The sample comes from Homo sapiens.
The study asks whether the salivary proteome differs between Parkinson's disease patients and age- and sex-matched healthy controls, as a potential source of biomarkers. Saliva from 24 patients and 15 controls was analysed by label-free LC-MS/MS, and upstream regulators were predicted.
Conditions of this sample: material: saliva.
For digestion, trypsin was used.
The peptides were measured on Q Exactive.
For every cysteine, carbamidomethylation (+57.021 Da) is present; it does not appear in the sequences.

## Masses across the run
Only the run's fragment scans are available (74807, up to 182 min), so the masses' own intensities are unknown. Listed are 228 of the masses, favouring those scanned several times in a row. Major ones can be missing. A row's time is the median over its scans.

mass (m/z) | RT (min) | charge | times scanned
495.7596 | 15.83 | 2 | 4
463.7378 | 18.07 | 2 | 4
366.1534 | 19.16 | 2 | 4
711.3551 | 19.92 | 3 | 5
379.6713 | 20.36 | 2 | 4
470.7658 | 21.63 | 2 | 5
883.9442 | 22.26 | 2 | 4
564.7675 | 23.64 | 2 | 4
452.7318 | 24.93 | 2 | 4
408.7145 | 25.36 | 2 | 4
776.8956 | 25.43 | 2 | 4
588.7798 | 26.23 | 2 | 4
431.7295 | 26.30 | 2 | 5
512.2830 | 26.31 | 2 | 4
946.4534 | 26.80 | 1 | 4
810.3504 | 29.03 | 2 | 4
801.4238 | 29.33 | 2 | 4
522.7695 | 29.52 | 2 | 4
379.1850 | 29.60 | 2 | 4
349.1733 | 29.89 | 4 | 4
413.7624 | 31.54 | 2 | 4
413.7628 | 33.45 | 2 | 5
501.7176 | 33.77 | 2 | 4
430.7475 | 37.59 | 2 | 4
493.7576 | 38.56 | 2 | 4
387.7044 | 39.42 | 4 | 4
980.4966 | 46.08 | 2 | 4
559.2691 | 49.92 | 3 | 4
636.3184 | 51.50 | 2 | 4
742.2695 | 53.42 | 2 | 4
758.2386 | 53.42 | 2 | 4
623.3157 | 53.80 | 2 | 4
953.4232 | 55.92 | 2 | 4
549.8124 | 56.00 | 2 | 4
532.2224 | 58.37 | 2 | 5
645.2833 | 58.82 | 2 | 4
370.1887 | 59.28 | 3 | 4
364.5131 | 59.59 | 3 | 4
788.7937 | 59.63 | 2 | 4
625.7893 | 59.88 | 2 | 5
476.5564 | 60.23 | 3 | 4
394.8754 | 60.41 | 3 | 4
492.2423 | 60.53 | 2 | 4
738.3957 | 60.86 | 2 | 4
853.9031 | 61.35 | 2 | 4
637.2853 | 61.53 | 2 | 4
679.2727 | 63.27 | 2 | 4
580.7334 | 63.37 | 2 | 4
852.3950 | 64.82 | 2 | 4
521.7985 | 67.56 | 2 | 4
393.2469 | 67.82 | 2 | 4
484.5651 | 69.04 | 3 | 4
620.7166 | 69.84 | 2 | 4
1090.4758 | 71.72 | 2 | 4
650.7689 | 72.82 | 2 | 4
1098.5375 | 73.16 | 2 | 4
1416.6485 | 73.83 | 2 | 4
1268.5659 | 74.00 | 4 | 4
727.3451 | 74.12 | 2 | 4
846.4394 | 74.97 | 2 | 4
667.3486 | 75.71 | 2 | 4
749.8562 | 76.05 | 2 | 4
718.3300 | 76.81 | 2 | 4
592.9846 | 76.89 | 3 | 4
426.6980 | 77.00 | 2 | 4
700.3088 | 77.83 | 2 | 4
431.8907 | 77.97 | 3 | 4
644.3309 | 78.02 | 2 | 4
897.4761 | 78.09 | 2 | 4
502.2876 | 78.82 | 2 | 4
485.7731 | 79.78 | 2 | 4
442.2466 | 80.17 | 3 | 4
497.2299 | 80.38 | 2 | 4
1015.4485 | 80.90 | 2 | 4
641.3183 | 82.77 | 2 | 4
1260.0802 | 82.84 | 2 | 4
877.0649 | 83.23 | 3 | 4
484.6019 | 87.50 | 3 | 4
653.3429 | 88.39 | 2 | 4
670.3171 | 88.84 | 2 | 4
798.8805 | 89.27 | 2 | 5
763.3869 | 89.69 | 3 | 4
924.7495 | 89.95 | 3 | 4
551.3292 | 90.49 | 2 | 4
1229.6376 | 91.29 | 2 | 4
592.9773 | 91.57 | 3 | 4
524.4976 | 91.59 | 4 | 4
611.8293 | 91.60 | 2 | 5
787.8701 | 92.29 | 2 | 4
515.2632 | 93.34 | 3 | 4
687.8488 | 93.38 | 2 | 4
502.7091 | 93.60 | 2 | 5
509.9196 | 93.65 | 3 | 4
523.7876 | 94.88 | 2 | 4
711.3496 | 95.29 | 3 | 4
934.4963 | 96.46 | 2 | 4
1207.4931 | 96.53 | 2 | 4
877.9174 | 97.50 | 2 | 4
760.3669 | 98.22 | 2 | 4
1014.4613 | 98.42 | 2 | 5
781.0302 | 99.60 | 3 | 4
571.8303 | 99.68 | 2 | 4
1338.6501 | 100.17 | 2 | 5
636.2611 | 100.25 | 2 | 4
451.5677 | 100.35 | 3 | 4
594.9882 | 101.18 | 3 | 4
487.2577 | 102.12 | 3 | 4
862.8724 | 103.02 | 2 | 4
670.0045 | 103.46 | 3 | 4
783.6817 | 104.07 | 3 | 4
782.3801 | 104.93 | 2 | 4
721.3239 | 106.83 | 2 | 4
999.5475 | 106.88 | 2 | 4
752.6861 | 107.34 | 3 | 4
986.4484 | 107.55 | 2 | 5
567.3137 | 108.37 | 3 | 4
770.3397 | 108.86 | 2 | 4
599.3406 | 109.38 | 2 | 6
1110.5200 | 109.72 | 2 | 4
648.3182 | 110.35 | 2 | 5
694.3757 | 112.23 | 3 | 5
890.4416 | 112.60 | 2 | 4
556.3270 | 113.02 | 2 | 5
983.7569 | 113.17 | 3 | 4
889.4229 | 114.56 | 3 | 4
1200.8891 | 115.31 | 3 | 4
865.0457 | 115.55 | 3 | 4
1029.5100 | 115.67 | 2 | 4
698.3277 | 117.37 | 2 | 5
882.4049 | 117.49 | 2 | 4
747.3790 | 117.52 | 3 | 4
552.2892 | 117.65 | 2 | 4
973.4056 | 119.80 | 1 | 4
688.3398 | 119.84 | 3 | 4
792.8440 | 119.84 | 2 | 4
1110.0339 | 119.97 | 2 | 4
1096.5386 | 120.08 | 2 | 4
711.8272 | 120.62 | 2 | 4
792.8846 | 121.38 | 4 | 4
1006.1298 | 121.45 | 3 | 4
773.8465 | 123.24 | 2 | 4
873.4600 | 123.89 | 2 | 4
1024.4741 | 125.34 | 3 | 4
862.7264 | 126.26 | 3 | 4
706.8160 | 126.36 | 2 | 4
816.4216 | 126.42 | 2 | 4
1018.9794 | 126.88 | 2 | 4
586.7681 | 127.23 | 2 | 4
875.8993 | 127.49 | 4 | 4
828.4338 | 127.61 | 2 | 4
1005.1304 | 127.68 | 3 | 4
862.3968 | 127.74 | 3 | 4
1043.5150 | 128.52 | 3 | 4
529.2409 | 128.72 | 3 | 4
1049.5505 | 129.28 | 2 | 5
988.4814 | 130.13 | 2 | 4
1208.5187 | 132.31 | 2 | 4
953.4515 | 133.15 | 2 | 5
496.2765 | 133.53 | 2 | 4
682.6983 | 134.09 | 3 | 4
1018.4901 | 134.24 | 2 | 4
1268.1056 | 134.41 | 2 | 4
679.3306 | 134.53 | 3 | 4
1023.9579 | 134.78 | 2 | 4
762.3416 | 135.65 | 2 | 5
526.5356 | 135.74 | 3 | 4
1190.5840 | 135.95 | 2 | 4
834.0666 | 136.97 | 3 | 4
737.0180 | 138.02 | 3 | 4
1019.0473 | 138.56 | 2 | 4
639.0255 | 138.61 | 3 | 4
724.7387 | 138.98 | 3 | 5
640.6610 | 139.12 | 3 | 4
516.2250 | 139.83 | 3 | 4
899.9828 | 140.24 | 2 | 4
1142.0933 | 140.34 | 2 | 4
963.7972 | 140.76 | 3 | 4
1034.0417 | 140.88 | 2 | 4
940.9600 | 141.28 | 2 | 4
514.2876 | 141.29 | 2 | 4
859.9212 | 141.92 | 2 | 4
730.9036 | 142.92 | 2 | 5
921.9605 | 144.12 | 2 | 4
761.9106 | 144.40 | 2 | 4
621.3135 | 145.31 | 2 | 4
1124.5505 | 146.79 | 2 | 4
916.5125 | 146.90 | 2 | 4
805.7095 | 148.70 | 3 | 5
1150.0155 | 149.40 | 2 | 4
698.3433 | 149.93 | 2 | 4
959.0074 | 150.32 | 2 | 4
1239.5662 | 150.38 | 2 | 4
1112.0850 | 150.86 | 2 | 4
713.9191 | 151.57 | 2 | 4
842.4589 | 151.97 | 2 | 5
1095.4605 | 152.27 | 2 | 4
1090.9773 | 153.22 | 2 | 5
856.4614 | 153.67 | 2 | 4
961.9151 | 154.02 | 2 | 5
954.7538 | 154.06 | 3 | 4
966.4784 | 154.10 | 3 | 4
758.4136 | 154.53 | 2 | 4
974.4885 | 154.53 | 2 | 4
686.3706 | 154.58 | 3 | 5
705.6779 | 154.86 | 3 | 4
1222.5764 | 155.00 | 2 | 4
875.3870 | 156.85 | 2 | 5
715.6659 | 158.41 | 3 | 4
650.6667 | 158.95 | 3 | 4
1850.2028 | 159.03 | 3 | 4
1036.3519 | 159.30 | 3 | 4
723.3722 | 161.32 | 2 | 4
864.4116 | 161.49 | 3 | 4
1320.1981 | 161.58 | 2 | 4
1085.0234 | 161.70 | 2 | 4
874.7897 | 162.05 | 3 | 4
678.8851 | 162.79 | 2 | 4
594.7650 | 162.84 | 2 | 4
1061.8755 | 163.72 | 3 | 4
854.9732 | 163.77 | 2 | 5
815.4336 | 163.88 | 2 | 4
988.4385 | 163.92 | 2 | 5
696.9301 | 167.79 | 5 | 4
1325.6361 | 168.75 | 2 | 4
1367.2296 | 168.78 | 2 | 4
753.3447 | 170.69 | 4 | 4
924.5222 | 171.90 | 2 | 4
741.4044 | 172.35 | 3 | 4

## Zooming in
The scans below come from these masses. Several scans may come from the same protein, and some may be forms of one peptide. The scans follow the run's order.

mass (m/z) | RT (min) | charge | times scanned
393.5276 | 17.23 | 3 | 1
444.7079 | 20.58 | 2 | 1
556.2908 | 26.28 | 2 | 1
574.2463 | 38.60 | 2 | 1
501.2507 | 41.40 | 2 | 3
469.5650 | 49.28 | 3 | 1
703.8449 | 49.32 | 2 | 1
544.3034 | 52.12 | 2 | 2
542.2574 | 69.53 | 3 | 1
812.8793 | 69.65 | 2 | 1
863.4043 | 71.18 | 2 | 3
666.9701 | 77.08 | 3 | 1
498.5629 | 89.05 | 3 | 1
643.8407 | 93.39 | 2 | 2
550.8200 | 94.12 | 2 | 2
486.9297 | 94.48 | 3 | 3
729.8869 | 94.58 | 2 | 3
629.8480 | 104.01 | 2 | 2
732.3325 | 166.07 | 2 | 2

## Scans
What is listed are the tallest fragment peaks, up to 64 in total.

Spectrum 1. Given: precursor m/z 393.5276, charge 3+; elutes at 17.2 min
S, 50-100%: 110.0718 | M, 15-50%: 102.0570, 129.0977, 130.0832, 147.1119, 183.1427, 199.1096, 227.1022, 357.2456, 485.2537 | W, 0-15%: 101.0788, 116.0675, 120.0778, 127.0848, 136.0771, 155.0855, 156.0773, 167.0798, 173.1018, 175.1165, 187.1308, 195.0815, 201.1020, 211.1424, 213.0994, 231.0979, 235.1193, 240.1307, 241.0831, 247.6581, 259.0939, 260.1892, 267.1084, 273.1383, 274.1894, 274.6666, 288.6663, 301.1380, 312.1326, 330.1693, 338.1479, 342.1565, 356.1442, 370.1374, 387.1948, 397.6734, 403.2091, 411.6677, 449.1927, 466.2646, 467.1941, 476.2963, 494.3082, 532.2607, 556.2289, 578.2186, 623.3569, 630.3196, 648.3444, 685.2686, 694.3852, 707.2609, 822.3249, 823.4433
Fragment matches: 110.0718 imm. H; 147.1119 y1; 199.1096 a2; 227.1022 b2; 247.6581 y4++; 338.1479 AEH internal; 356.1442 b3; 357.2456 y3; 403.2091 y7-H2O++; 411.6677 b7++; 476.2963 y4-H2O; 494.3082 y4; 532.2607 y9-H2O++; 556.2289 b5; 623.3569 y5; 685.2686 b6; 694.3852 y6; 822.3249 b7; 823.4433 y7
Proposed sequence: PEEEAEHPIK
ID confidence: near certain, 99%

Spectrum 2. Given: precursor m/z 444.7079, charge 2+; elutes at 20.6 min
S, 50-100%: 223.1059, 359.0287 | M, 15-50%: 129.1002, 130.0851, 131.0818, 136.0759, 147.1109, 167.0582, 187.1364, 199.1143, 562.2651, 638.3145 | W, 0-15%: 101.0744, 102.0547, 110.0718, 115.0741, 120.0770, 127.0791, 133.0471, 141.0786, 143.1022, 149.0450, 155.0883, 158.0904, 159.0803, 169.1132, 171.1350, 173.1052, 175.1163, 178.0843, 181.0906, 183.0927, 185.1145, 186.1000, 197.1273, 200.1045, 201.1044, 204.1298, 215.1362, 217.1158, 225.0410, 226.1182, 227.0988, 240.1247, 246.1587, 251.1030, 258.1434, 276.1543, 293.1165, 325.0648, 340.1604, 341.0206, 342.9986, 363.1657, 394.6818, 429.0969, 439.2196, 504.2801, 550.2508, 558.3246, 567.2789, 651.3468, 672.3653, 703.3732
Fragment matches: 102.0547 imm. E; 130.0851 y1-NH3; 136.0759 imm. Y; 147.1109 y1; 223.1059 a2; 251.1030 b2; 258.1434 y2-H2O; 276.1543 y2; 363.1657 YAQ internal; 439.2196 y3; 550.2508 y4-NH3; 567.2789 y4; 638.3145 y5
Proposed sequence: SYAQYEK
ID confidence: near certain, 99%

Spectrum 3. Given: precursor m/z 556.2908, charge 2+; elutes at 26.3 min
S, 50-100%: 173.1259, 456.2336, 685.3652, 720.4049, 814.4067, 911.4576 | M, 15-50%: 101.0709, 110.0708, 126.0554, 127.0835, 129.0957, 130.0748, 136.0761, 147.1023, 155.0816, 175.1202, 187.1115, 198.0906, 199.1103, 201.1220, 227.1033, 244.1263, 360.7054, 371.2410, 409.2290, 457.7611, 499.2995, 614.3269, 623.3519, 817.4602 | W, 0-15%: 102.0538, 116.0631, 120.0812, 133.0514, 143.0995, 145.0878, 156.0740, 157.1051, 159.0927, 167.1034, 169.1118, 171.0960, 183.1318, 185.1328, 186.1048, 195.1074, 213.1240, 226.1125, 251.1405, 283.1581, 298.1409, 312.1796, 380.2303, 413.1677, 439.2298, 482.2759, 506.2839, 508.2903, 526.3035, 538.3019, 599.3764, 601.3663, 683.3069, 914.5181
Fragment matches: 101.0709 imm. Q; 102.0538 imm. E; 175.1202 y1; 201.1220 b2; 298.1409 PEA internal; 371.2410 y3; 413.1677 PEAD internal; 456.2336 y8++; 482.2759 y4-NH3; 499.2995 y4; 614.3269 y5; 685.3652 y6; 814.4067 y7; 911.4576 y8
Proposed sequence: TVPEADQPVR
ID confidence: near certain, 99%

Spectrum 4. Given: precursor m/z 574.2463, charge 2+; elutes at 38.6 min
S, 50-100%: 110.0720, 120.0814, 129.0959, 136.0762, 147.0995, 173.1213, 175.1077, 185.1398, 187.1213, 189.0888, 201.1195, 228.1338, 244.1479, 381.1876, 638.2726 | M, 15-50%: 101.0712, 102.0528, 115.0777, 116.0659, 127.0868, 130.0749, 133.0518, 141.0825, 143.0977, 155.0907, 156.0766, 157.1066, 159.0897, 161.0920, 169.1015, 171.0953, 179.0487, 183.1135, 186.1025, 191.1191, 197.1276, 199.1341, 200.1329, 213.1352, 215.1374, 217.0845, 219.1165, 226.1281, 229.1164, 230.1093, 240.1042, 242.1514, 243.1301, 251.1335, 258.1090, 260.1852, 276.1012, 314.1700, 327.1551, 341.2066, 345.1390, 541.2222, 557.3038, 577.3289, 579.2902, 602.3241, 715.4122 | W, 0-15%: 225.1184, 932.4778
Fragment matches: 110.0720 imm. H; 120.0814 imm. F; 156.0766 y1; 161.0920 a2; 189.0888 b2; 258.1090 b3-H2O; 345.1390 b4-H2O; 381.1876 y4; 541.2222 y5; 638.2726 y6
Proposed sequence: STSSFPCPAGH
ID confidence: near certain, 99%

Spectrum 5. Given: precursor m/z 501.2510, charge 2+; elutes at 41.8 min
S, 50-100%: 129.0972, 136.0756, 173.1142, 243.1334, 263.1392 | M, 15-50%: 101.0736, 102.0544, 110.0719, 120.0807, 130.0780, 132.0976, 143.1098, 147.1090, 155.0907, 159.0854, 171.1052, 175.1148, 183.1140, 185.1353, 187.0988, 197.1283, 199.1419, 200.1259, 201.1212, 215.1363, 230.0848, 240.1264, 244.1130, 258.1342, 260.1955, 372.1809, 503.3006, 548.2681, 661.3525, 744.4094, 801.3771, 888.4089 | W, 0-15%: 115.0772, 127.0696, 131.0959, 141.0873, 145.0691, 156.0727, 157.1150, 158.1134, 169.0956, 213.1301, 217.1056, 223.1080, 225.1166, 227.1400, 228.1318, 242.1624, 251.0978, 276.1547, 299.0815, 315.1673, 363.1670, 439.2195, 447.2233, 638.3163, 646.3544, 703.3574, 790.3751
Compared with scan 2, this peptide measures about 113.09 Da heavier. Recurring here: scan 2's y2, y3 and y5.
Fragment matches: 102.0544 imm. E; 136.0756 imm. Y; 183.1140 b2-H2O; 201.1212 b2; 276.1547 y2; 439.2195 y3; 638.3163 y5; 801.3771 y6; 888.4089 y7
Proposed sequence: ISYAQYEK
ID confidence: very likely, 90%

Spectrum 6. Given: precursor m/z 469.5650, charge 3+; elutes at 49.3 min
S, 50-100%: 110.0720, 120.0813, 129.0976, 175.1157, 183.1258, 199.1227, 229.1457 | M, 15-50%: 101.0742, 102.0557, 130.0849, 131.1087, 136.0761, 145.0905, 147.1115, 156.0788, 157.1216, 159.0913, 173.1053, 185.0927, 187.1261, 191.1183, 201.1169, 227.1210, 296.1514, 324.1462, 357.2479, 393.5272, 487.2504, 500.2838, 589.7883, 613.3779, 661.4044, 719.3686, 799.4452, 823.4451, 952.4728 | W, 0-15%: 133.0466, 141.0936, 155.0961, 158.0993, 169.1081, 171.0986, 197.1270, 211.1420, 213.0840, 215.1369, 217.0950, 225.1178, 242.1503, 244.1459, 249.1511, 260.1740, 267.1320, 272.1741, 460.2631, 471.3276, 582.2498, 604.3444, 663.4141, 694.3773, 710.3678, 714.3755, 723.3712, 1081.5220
Against scan 1, the neutral mass is about 228.11 Da heavier. Shared peaks include scan 1's y1, y3, y6 and y7.
Fragment matches: 102.0557 imm. E; 110.0720 imm. H; 130.0849 y1-NH3; 147.1115 y1; 357.2479 y3; 393.5272 y10+++; 589.7883 y10++; 694.3773 y6; 823.4451 y7; 952.4728 y8; 1081.5220 y9
Proposed sequence: LDPEEEAEHPIK
ID confidence: very likely, 90%

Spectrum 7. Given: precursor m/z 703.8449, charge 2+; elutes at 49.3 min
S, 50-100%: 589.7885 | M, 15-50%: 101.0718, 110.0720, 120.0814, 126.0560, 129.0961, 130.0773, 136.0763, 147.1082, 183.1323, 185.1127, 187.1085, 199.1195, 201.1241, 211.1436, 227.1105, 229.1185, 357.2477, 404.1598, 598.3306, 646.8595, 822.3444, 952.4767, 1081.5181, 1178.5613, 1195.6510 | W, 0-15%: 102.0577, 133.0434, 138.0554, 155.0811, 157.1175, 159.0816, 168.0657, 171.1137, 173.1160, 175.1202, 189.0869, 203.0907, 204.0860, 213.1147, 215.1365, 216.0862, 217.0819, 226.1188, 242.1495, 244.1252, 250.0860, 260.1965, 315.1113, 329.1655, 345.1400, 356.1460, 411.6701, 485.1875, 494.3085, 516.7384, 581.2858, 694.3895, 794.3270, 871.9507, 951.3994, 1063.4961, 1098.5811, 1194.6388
The same neutral mass as scan 6, in a different charge state and at about the same time. Recurring here: that scan's y3, y6, y8, y9 and y10++.
Fragment matches: 110.0720 imm. H; 201.1241 a2; 229.1185 b2; 260.1965 y2; 356.1460 PEE internal; 357.2477 y3; 485.1875 PEEE internal; 494.3085 y4; 589.7885 y10++; 694.3895 y6; 952.4767 y8; 1081.5181 y9; 1178.5613 y10
Proposed sequence: LDPEEEAEHPIK
ID confidence: near certain, 99%

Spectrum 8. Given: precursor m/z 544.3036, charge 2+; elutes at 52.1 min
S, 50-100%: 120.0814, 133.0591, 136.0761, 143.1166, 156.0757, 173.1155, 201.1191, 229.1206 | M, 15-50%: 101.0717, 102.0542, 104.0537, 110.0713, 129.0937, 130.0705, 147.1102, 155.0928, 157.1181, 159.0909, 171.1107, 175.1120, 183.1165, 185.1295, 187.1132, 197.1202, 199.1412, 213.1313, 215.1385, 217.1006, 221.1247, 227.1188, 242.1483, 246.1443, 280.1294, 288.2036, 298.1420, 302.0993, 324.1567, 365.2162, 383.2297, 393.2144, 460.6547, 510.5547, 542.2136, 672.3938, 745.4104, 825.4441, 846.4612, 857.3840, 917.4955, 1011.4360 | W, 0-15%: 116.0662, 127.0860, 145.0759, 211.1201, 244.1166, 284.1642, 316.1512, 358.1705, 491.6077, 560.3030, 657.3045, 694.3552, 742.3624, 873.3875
Fragment matches: 102.0542 imm. E; 143.1166 a2; 147.1102 y1; 171.1107 b2; 242.1483 b3; 745.4104 y7; 846.4612 y8; 917.4955 y9
Proposed sequence: AVATGDALLEK
ID confidence: toss-up, 50%

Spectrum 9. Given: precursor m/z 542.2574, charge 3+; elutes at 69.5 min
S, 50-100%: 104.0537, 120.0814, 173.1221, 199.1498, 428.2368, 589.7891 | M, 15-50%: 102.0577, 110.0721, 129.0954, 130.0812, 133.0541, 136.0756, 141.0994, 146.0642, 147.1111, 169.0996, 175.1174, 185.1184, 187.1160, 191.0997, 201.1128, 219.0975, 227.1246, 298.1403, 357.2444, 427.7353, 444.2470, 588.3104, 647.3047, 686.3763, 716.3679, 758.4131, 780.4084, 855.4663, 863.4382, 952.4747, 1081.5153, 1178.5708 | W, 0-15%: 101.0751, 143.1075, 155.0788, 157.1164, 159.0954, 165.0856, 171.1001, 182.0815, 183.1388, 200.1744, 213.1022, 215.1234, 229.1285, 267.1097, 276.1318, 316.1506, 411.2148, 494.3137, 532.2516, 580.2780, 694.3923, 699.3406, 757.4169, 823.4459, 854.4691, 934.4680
Against scan 7, the neutral mass is about 218.08 Da heavier. Recurring here: that scan's y3, y4, y6, y8, y9, y10 and y10++.
Fragment matches: 104.0537 imm. M; 110.0721 imm. H; 147.1111 y1; 298.1403 SLD-H2O internal; 316.1506 SLD internal; 357.2444 y3; 494.3137 y4; 532.2516 y9-H2O++; 589.7891 y10++; 647.3047 y11++; 694.3923 y6; 823.4459 y7; 934.4680 y8-H2O; 952.4747 y8; 1081.5153 y9; 1178.5708 y10
Proposed sequence: MSLDPEEEAEHPIK
ID confidence: near certain, 99%

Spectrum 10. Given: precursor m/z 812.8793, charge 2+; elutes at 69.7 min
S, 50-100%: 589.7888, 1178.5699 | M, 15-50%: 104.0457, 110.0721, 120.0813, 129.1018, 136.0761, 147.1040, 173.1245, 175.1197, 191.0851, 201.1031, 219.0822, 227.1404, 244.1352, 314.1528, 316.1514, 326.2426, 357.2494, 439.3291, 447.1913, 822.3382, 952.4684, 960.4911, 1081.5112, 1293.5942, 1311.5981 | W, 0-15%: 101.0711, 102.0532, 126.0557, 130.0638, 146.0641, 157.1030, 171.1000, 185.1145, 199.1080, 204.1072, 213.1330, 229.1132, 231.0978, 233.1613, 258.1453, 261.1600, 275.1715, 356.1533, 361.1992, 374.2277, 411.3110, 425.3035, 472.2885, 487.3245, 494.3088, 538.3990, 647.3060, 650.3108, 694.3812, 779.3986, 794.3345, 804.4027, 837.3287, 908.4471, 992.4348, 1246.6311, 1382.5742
Same neutral mass as scan 9, at another charge and at about the same time. Recurring here: scan 9's y3, y4, y6, y8, y9, y10, y10++ and y11++.
Fragment matches: 110.0721 imm. H; 129.1018 y1-H2O; 191.0851 a2; 219.0822 b2; 314.1528 b3-H2O; 316.1514 SLD internal; 357.2494 y3; 447.1913 b4; 494.3088 y4; 589.7888 y10++; 647.3060 y11++; 694.3812 y6; 952.4684 y8; 1081.5112 y9; 1178.5699 y10; 1293.5942 y11
Proposed sequence: MSLDPEEEAEHPIK
ID confidence: near certain, 99%

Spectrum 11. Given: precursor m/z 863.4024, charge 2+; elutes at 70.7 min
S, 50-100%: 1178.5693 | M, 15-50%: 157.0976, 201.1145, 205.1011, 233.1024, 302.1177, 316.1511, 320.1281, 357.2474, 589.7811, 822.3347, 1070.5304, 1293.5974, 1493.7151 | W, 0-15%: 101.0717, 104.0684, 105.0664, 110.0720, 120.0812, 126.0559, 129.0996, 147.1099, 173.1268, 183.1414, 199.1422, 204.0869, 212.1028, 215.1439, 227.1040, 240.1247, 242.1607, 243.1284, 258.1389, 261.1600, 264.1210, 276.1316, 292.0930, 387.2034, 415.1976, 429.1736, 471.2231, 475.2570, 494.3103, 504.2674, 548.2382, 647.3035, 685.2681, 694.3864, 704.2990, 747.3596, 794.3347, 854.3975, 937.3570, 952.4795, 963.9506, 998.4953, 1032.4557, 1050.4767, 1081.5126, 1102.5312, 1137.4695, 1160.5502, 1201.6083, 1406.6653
Against scan 9, the neutral mass is about 101.04 Da heavier. Recurring here: that scan's y3, y4, y6, y8, y9, y10, y10++ and y11++.
Fragment matches: 110.0720 imm. H; 147.1099 y1; 205.1011 a2; 227.1040 PE internal; 302.1177 b3-H2O; 316.1511 SLD internal; 320.1281 b3; 357.2474 y3; 415.1976 b4-H2O; 494.3103 y4; 548.2382 b5; 589.7811 y10++; 647.3035 y11++; 685.2681 PEEEAE internal; 694.3864 y6; 747.3596 y13++; 854.3975 parent-H2O++; 952.4795 y8; 1081.5126 y9; 1160.5502 y10-H2O; 1178.5693 y10; 1293.5974 y11; 1406.6653 y12; 1493.7151 y13
Proposed sequence: TMSLDPEEEAEHPIK
ID confidence: near certain, 99%

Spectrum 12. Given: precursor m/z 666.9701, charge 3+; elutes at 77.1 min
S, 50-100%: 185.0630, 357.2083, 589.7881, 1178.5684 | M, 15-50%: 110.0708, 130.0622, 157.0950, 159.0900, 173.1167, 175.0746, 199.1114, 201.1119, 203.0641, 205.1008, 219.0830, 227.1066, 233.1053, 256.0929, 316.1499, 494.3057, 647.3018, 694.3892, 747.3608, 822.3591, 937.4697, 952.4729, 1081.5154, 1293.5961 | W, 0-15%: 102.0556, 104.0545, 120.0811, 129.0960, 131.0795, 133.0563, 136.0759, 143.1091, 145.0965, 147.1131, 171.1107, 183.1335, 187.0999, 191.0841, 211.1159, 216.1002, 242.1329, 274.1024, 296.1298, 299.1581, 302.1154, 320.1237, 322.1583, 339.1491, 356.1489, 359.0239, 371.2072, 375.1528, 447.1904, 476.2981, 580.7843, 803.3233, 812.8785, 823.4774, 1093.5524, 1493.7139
Against scan 11, this peptide measures about 273.10 Da heavier. Shared peaks include that scan's y8, y9, y10, y10++, y11, y11++, y13 and y13++.
Fragment matches: 102.0556 imm. E; 104.0545 imm. M; 110.0708 imm. H; 147.1131 y1; 203.0641 b2; 256.0929 b3-H2O; 274.1024 b3; 316.1499 SLD internal; 375.1528 b4; 447.1904 MSLD internal; 476.2981 y4-H2O; 494.3057 y4; 580.7843 y10-H2O++; 589.7881 y10++; 647.3018 y11++; 694.3892 y6; 747.3608 y13++; 803.3233 b8-H2O; 812.8785 y14++; 952.4729 y8; 1081.5154 y9; 1178.5684 y10; 1293.5961 y11; 1493.7139 y13
Proposed sequence: DSATMSLDPEEEAEHPIK
ID confidence: near certain, 99%

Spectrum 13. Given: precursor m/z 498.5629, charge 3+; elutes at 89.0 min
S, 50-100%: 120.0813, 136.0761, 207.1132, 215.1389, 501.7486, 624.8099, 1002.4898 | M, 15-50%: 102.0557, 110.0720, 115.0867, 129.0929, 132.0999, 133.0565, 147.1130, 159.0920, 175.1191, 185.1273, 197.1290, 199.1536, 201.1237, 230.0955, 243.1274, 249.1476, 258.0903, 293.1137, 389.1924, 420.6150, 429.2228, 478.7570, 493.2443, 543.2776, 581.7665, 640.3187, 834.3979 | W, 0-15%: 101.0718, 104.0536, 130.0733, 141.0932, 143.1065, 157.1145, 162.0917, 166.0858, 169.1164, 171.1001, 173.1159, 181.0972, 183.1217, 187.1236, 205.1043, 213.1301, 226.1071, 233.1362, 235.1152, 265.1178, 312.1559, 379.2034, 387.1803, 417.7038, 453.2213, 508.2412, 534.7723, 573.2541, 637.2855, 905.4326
Fragment matches: 110.0720 imm. H; 120.0813 imm. F; 175.1191 y1; 207.1132 a2; 379.2034 y3; 389.1924 y6++; 417.7038 y7++; 453.2213 y8++; 493.2443 y4; 501.7486 y9++; 573.2541 y10-NH3++; 581.7665 y10++; 640.3187 y5; 834.3979 y7; 905.4326 y8; 1002.4898 y9
Proposed sequence: SFPCPAGHFNGFR
ID confidence: near certain, 99%

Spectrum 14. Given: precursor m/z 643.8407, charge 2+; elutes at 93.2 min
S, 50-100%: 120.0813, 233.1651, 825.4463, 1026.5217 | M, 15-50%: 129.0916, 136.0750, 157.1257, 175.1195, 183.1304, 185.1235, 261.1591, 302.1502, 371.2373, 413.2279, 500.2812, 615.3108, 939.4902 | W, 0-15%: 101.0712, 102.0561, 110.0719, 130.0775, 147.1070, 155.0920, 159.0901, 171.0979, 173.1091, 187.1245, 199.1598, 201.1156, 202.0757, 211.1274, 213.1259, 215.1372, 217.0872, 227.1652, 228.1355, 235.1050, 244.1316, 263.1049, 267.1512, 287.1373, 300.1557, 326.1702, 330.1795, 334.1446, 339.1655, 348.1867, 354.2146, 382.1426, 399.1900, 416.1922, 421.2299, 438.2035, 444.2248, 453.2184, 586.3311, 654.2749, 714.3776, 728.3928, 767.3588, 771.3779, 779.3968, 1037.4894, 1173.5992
Fragment matches: 102.0561 imm. E; 120.0813 imm. F; 175.1195 y1; 233.1651 a2; 261.1591 b2; 326.1702 PLD internal; 330.1795 b3-H2O; 348.1867 b3; 354.2146 y3-NH3; 371.2373 y3; 413.2279 y7++; 444.2248 b4-H2O; 500.2812 y4; 615.3108 y5; 728.3928 y6; 825.4463 y7; 939.4902 y8; 1026.5217 y9; 1173.5992 y10
Proposed sequence: LFSNPLDEPVR
ID confidence: near certain, 99%

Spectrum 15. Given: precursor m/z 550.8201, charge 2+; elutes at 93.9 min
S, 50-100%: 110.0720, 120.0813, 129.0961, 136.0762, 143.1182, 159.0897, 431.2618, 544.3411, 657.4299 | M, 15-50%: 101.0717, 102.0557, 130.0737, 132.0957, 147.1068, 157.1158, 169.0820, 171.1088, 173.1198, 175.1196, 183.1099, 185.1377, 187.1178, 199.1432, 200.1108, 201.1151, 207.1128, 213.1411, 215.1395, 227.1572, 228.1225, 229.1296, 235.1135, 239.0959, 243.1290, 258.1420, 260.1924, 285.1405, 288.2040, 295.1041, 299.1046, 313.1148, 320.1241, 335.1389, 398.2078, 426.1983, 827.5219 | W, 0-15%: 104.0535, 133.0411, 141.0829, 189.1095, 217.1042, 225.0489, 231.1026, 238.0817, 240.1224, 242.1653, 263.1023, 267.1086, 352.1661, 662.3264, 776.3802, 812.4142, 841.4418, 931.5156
Fragment matches: 102.0557 a1; 260.1924 y2; 313.1148 b4-H2O; 426.1983 b5-H2O; 431.2618 y4; 544.3411 y5; 657.4299 y6; 827.5219 y8; 841.4418 b9
Proposed sequence: EGSGLLLGNLK
ID confidence: near certain, 99%

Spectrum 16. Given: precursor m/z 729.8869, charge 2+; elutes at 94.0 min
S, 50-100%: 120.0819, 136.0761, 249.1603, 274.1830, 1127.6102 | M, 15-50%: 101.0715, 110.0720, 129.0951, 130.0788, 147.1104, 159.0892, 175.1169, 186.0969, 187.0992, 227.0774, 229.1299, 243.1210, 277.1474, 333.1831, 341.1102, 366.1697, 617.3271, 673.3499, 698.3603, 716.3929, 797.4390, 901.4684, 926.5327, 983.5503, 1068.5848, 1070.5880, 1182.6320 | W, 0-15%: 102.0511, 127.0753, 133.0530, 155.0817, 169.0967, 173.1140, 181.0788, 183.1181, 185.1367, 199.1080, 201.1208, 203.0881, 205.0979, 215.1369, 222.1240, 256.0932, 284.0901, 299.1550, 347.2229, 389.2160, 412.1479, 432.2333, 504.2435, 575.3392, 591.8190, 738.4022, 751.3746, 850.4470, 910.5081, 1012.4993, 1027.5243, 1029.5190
Fragment matches: 110.0720 imm. H; 136.0761 imm. Y; 147.1104 y1; 159.0892 imm. W; 249.1603 a2; 591.8190 y10++; 673.3499 y11++; 698.3603 y5; 797.4390 y6; 910.5081 y7; 1027.5243 b9; 1068.5848 y9; 1182.6320 y10
Proposed sequence: IYNGTLVHEVWK
ID confidence: near certain, 99%

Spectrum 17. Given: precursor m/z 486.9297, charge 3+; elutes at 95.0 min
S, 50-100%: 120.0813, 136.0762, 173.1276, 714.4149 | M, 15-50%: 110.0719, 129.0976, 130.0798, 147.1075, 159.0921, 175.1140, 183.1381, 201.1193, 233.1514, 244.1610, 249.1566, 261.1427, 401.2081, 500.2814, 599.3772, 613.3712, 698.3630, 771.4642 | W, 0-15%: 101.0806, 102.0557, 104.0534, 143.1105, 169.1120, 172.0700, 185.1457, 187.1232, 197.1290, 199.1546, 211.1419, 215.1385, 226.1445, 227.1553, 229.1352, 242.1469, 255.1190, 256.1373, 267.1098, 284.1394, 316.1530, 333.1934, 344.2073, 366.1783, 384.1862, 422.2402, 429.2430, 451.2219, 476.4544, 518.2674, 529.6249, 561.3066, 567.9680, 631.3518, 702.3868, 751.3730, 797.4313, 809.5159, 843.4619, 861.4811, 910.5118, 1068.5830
The same neutral mass as scan 16, at another charge. Shared peaks include scan 16's y5, y6, y7 and y9.
Fragment matches: 102.0557 imm. E; 110.0719 imm. H; 136.0762 imm. Y; 159.0921 imm. W; 249.1566 a2; 333.1934 y2; 366.1783 VHE internal; 561.3066 y4; 698.3630 y5; 797.4313 y6; 910.5118 y7; 1068.5830 y9
Proposed sequence: IYNGTLVHEVWK
ID confidence: very likely, 85%

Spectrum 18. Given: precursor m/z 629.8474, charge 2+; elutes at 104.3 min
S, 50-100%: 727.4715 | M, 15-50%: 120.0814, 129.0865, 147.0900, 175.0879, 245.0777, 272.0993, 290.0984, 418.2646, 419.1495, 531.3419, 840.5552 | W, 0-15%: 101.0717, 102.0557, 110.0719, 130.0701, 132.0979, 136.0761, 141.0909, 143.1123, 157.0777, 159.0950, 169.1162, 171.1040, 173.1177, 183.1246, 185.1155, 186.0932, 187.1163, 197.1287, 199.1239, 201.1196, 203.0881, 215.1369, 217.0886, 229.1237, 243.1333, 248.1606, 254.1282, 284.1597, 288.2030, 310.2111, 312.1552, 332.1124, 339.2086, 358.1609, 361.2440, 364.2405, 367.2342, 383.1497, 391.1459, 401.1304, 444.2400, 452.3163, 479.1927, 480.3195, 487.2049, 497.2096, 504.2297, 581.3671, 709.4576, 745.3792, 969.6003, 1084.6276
Fragment matches: 102.0557 imm. E; 248.1606 y2; 290.0984 b3; 310.2111 LPV internal; 358.1609 DEL internal; 361.2440 y3; 364.2405 y7++; 367.2342 PVLG internal; 401.1304 b4-H2O; 418.2646 y4; 480.3195 PVLGL internal; 581.3671 PVLGLT internal; 709.4576 y7-H2O; 727.4715 y7; 840.5552 y8; 969.6003 y9; 1084.6276 y10
Proposed sequence: SSDELPVLGLTK
ID confidence: near certain, 99%

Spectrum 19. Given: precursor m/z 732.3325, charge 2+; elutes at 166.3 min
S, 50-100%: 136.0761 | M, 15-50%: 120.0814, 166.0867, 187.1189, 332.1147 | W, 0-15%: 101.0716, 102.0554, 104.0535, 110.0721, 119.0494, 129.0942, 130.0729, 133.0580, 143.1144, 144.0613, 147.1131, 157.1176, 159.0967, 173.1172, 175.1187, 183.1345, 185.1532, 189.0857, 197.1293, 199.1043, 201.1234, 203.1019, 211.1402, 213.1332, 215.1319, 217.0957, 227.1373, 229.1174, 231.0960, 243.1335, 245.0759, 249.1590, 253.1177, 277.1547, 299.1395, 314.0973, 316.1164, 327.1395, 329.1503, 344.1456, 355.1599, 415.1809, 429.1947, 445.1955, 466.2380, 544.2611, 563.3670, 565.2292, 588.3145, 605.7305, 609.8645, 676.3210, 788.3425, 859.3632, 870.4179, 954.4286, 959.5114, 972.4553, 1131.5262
Fragment matches: 102.0554 imm. E; 120.0814 imm. F; 136.0761 imm. Y; 166.0867 y1; 189.0857 a2; 201.1234 DI-CO internal; 229.1174 DI internal; 245.0759 DE internal; 249.1590 IY-CO internal; 277.1547 IY internal; 314.0973 b3-H2O; 316.1164 DEA internal; 329.1503 y2; 332.1147 b3; 344.1456 VDE internal; 415.1809 VDEA internal; 445.1955 b4; 544.2611 b5; 788.3425 b7; 859.3632 b8; 954.4286 b9-H2O; 972.4553 b9
Proposed sequence: DTDIVDEAIYYF
ID confidence: near certain, 99%

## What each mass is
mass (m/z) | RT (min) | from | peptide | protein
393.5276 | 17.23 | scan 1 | PEEEAEHPIK | TGM3
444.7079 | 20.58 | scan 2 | SYAQYEK | TGM3
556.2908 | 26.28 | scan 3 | TVPEADQPVR | IL36RN
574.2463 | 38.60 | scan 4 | STSSFPCPAGH | LGALS3BP
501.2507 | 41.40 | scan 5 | ISYAQYEK | TGM3
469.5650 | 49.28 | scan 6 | LDPEEEAEHPIK | TGM3
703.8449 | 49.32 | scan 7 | LDPEEEAEHPIK | TGM3
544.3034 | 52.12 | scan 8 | AVATGDALLEK (only a guess) | LGALS3BP, if the peptide is right
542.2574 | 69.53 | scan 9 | MSLDPEEEAEHPIK | TGM3
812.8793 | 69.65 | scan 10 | MSLDPEEEAEHPIK | TGM3
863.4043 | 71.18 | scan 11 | TMSLDPEEEAEHPIK | TGM3
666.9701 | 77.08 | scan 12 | DSATMSLDPEEEAEHPIK | TGM3
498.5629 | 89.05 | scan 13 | SFPCPAGHFNGFR | LGALS3BP
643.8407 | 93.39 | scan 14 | LFSNPLDEPVR | TGM3
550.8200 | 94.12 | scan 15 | EGSGLLLGNLK | TGM3
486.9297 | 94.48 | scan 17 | IYNGTLVHEVWK | TGM3
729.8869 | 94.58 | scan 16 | IYNGTLVHEVWK | TGM3
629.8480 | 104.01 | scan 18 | SSDELPVLGLTK | LGALS3BP
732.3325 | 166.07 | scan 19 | DTDIVDEAIYYF | ARPC3

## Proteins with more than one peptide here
- Scans 1, 2, 5, 6, 7, 9, 10, 11, 12, 14, 15, 16 and 17: 10 peptides of Protein-glutamine gamma-glutamyltransferase E (TGM3, Q08188). These scans cover residues 525-562, 616-626 and 633-643 of its 693 residues.
- Scans 4, 13 and 18: 3 peptides of Galectin-3-binding protein (LGALS3BP, Q08380). These scans cover residues 497-508 and 555-570 of its 585 residues. Scan 8 may belong here too.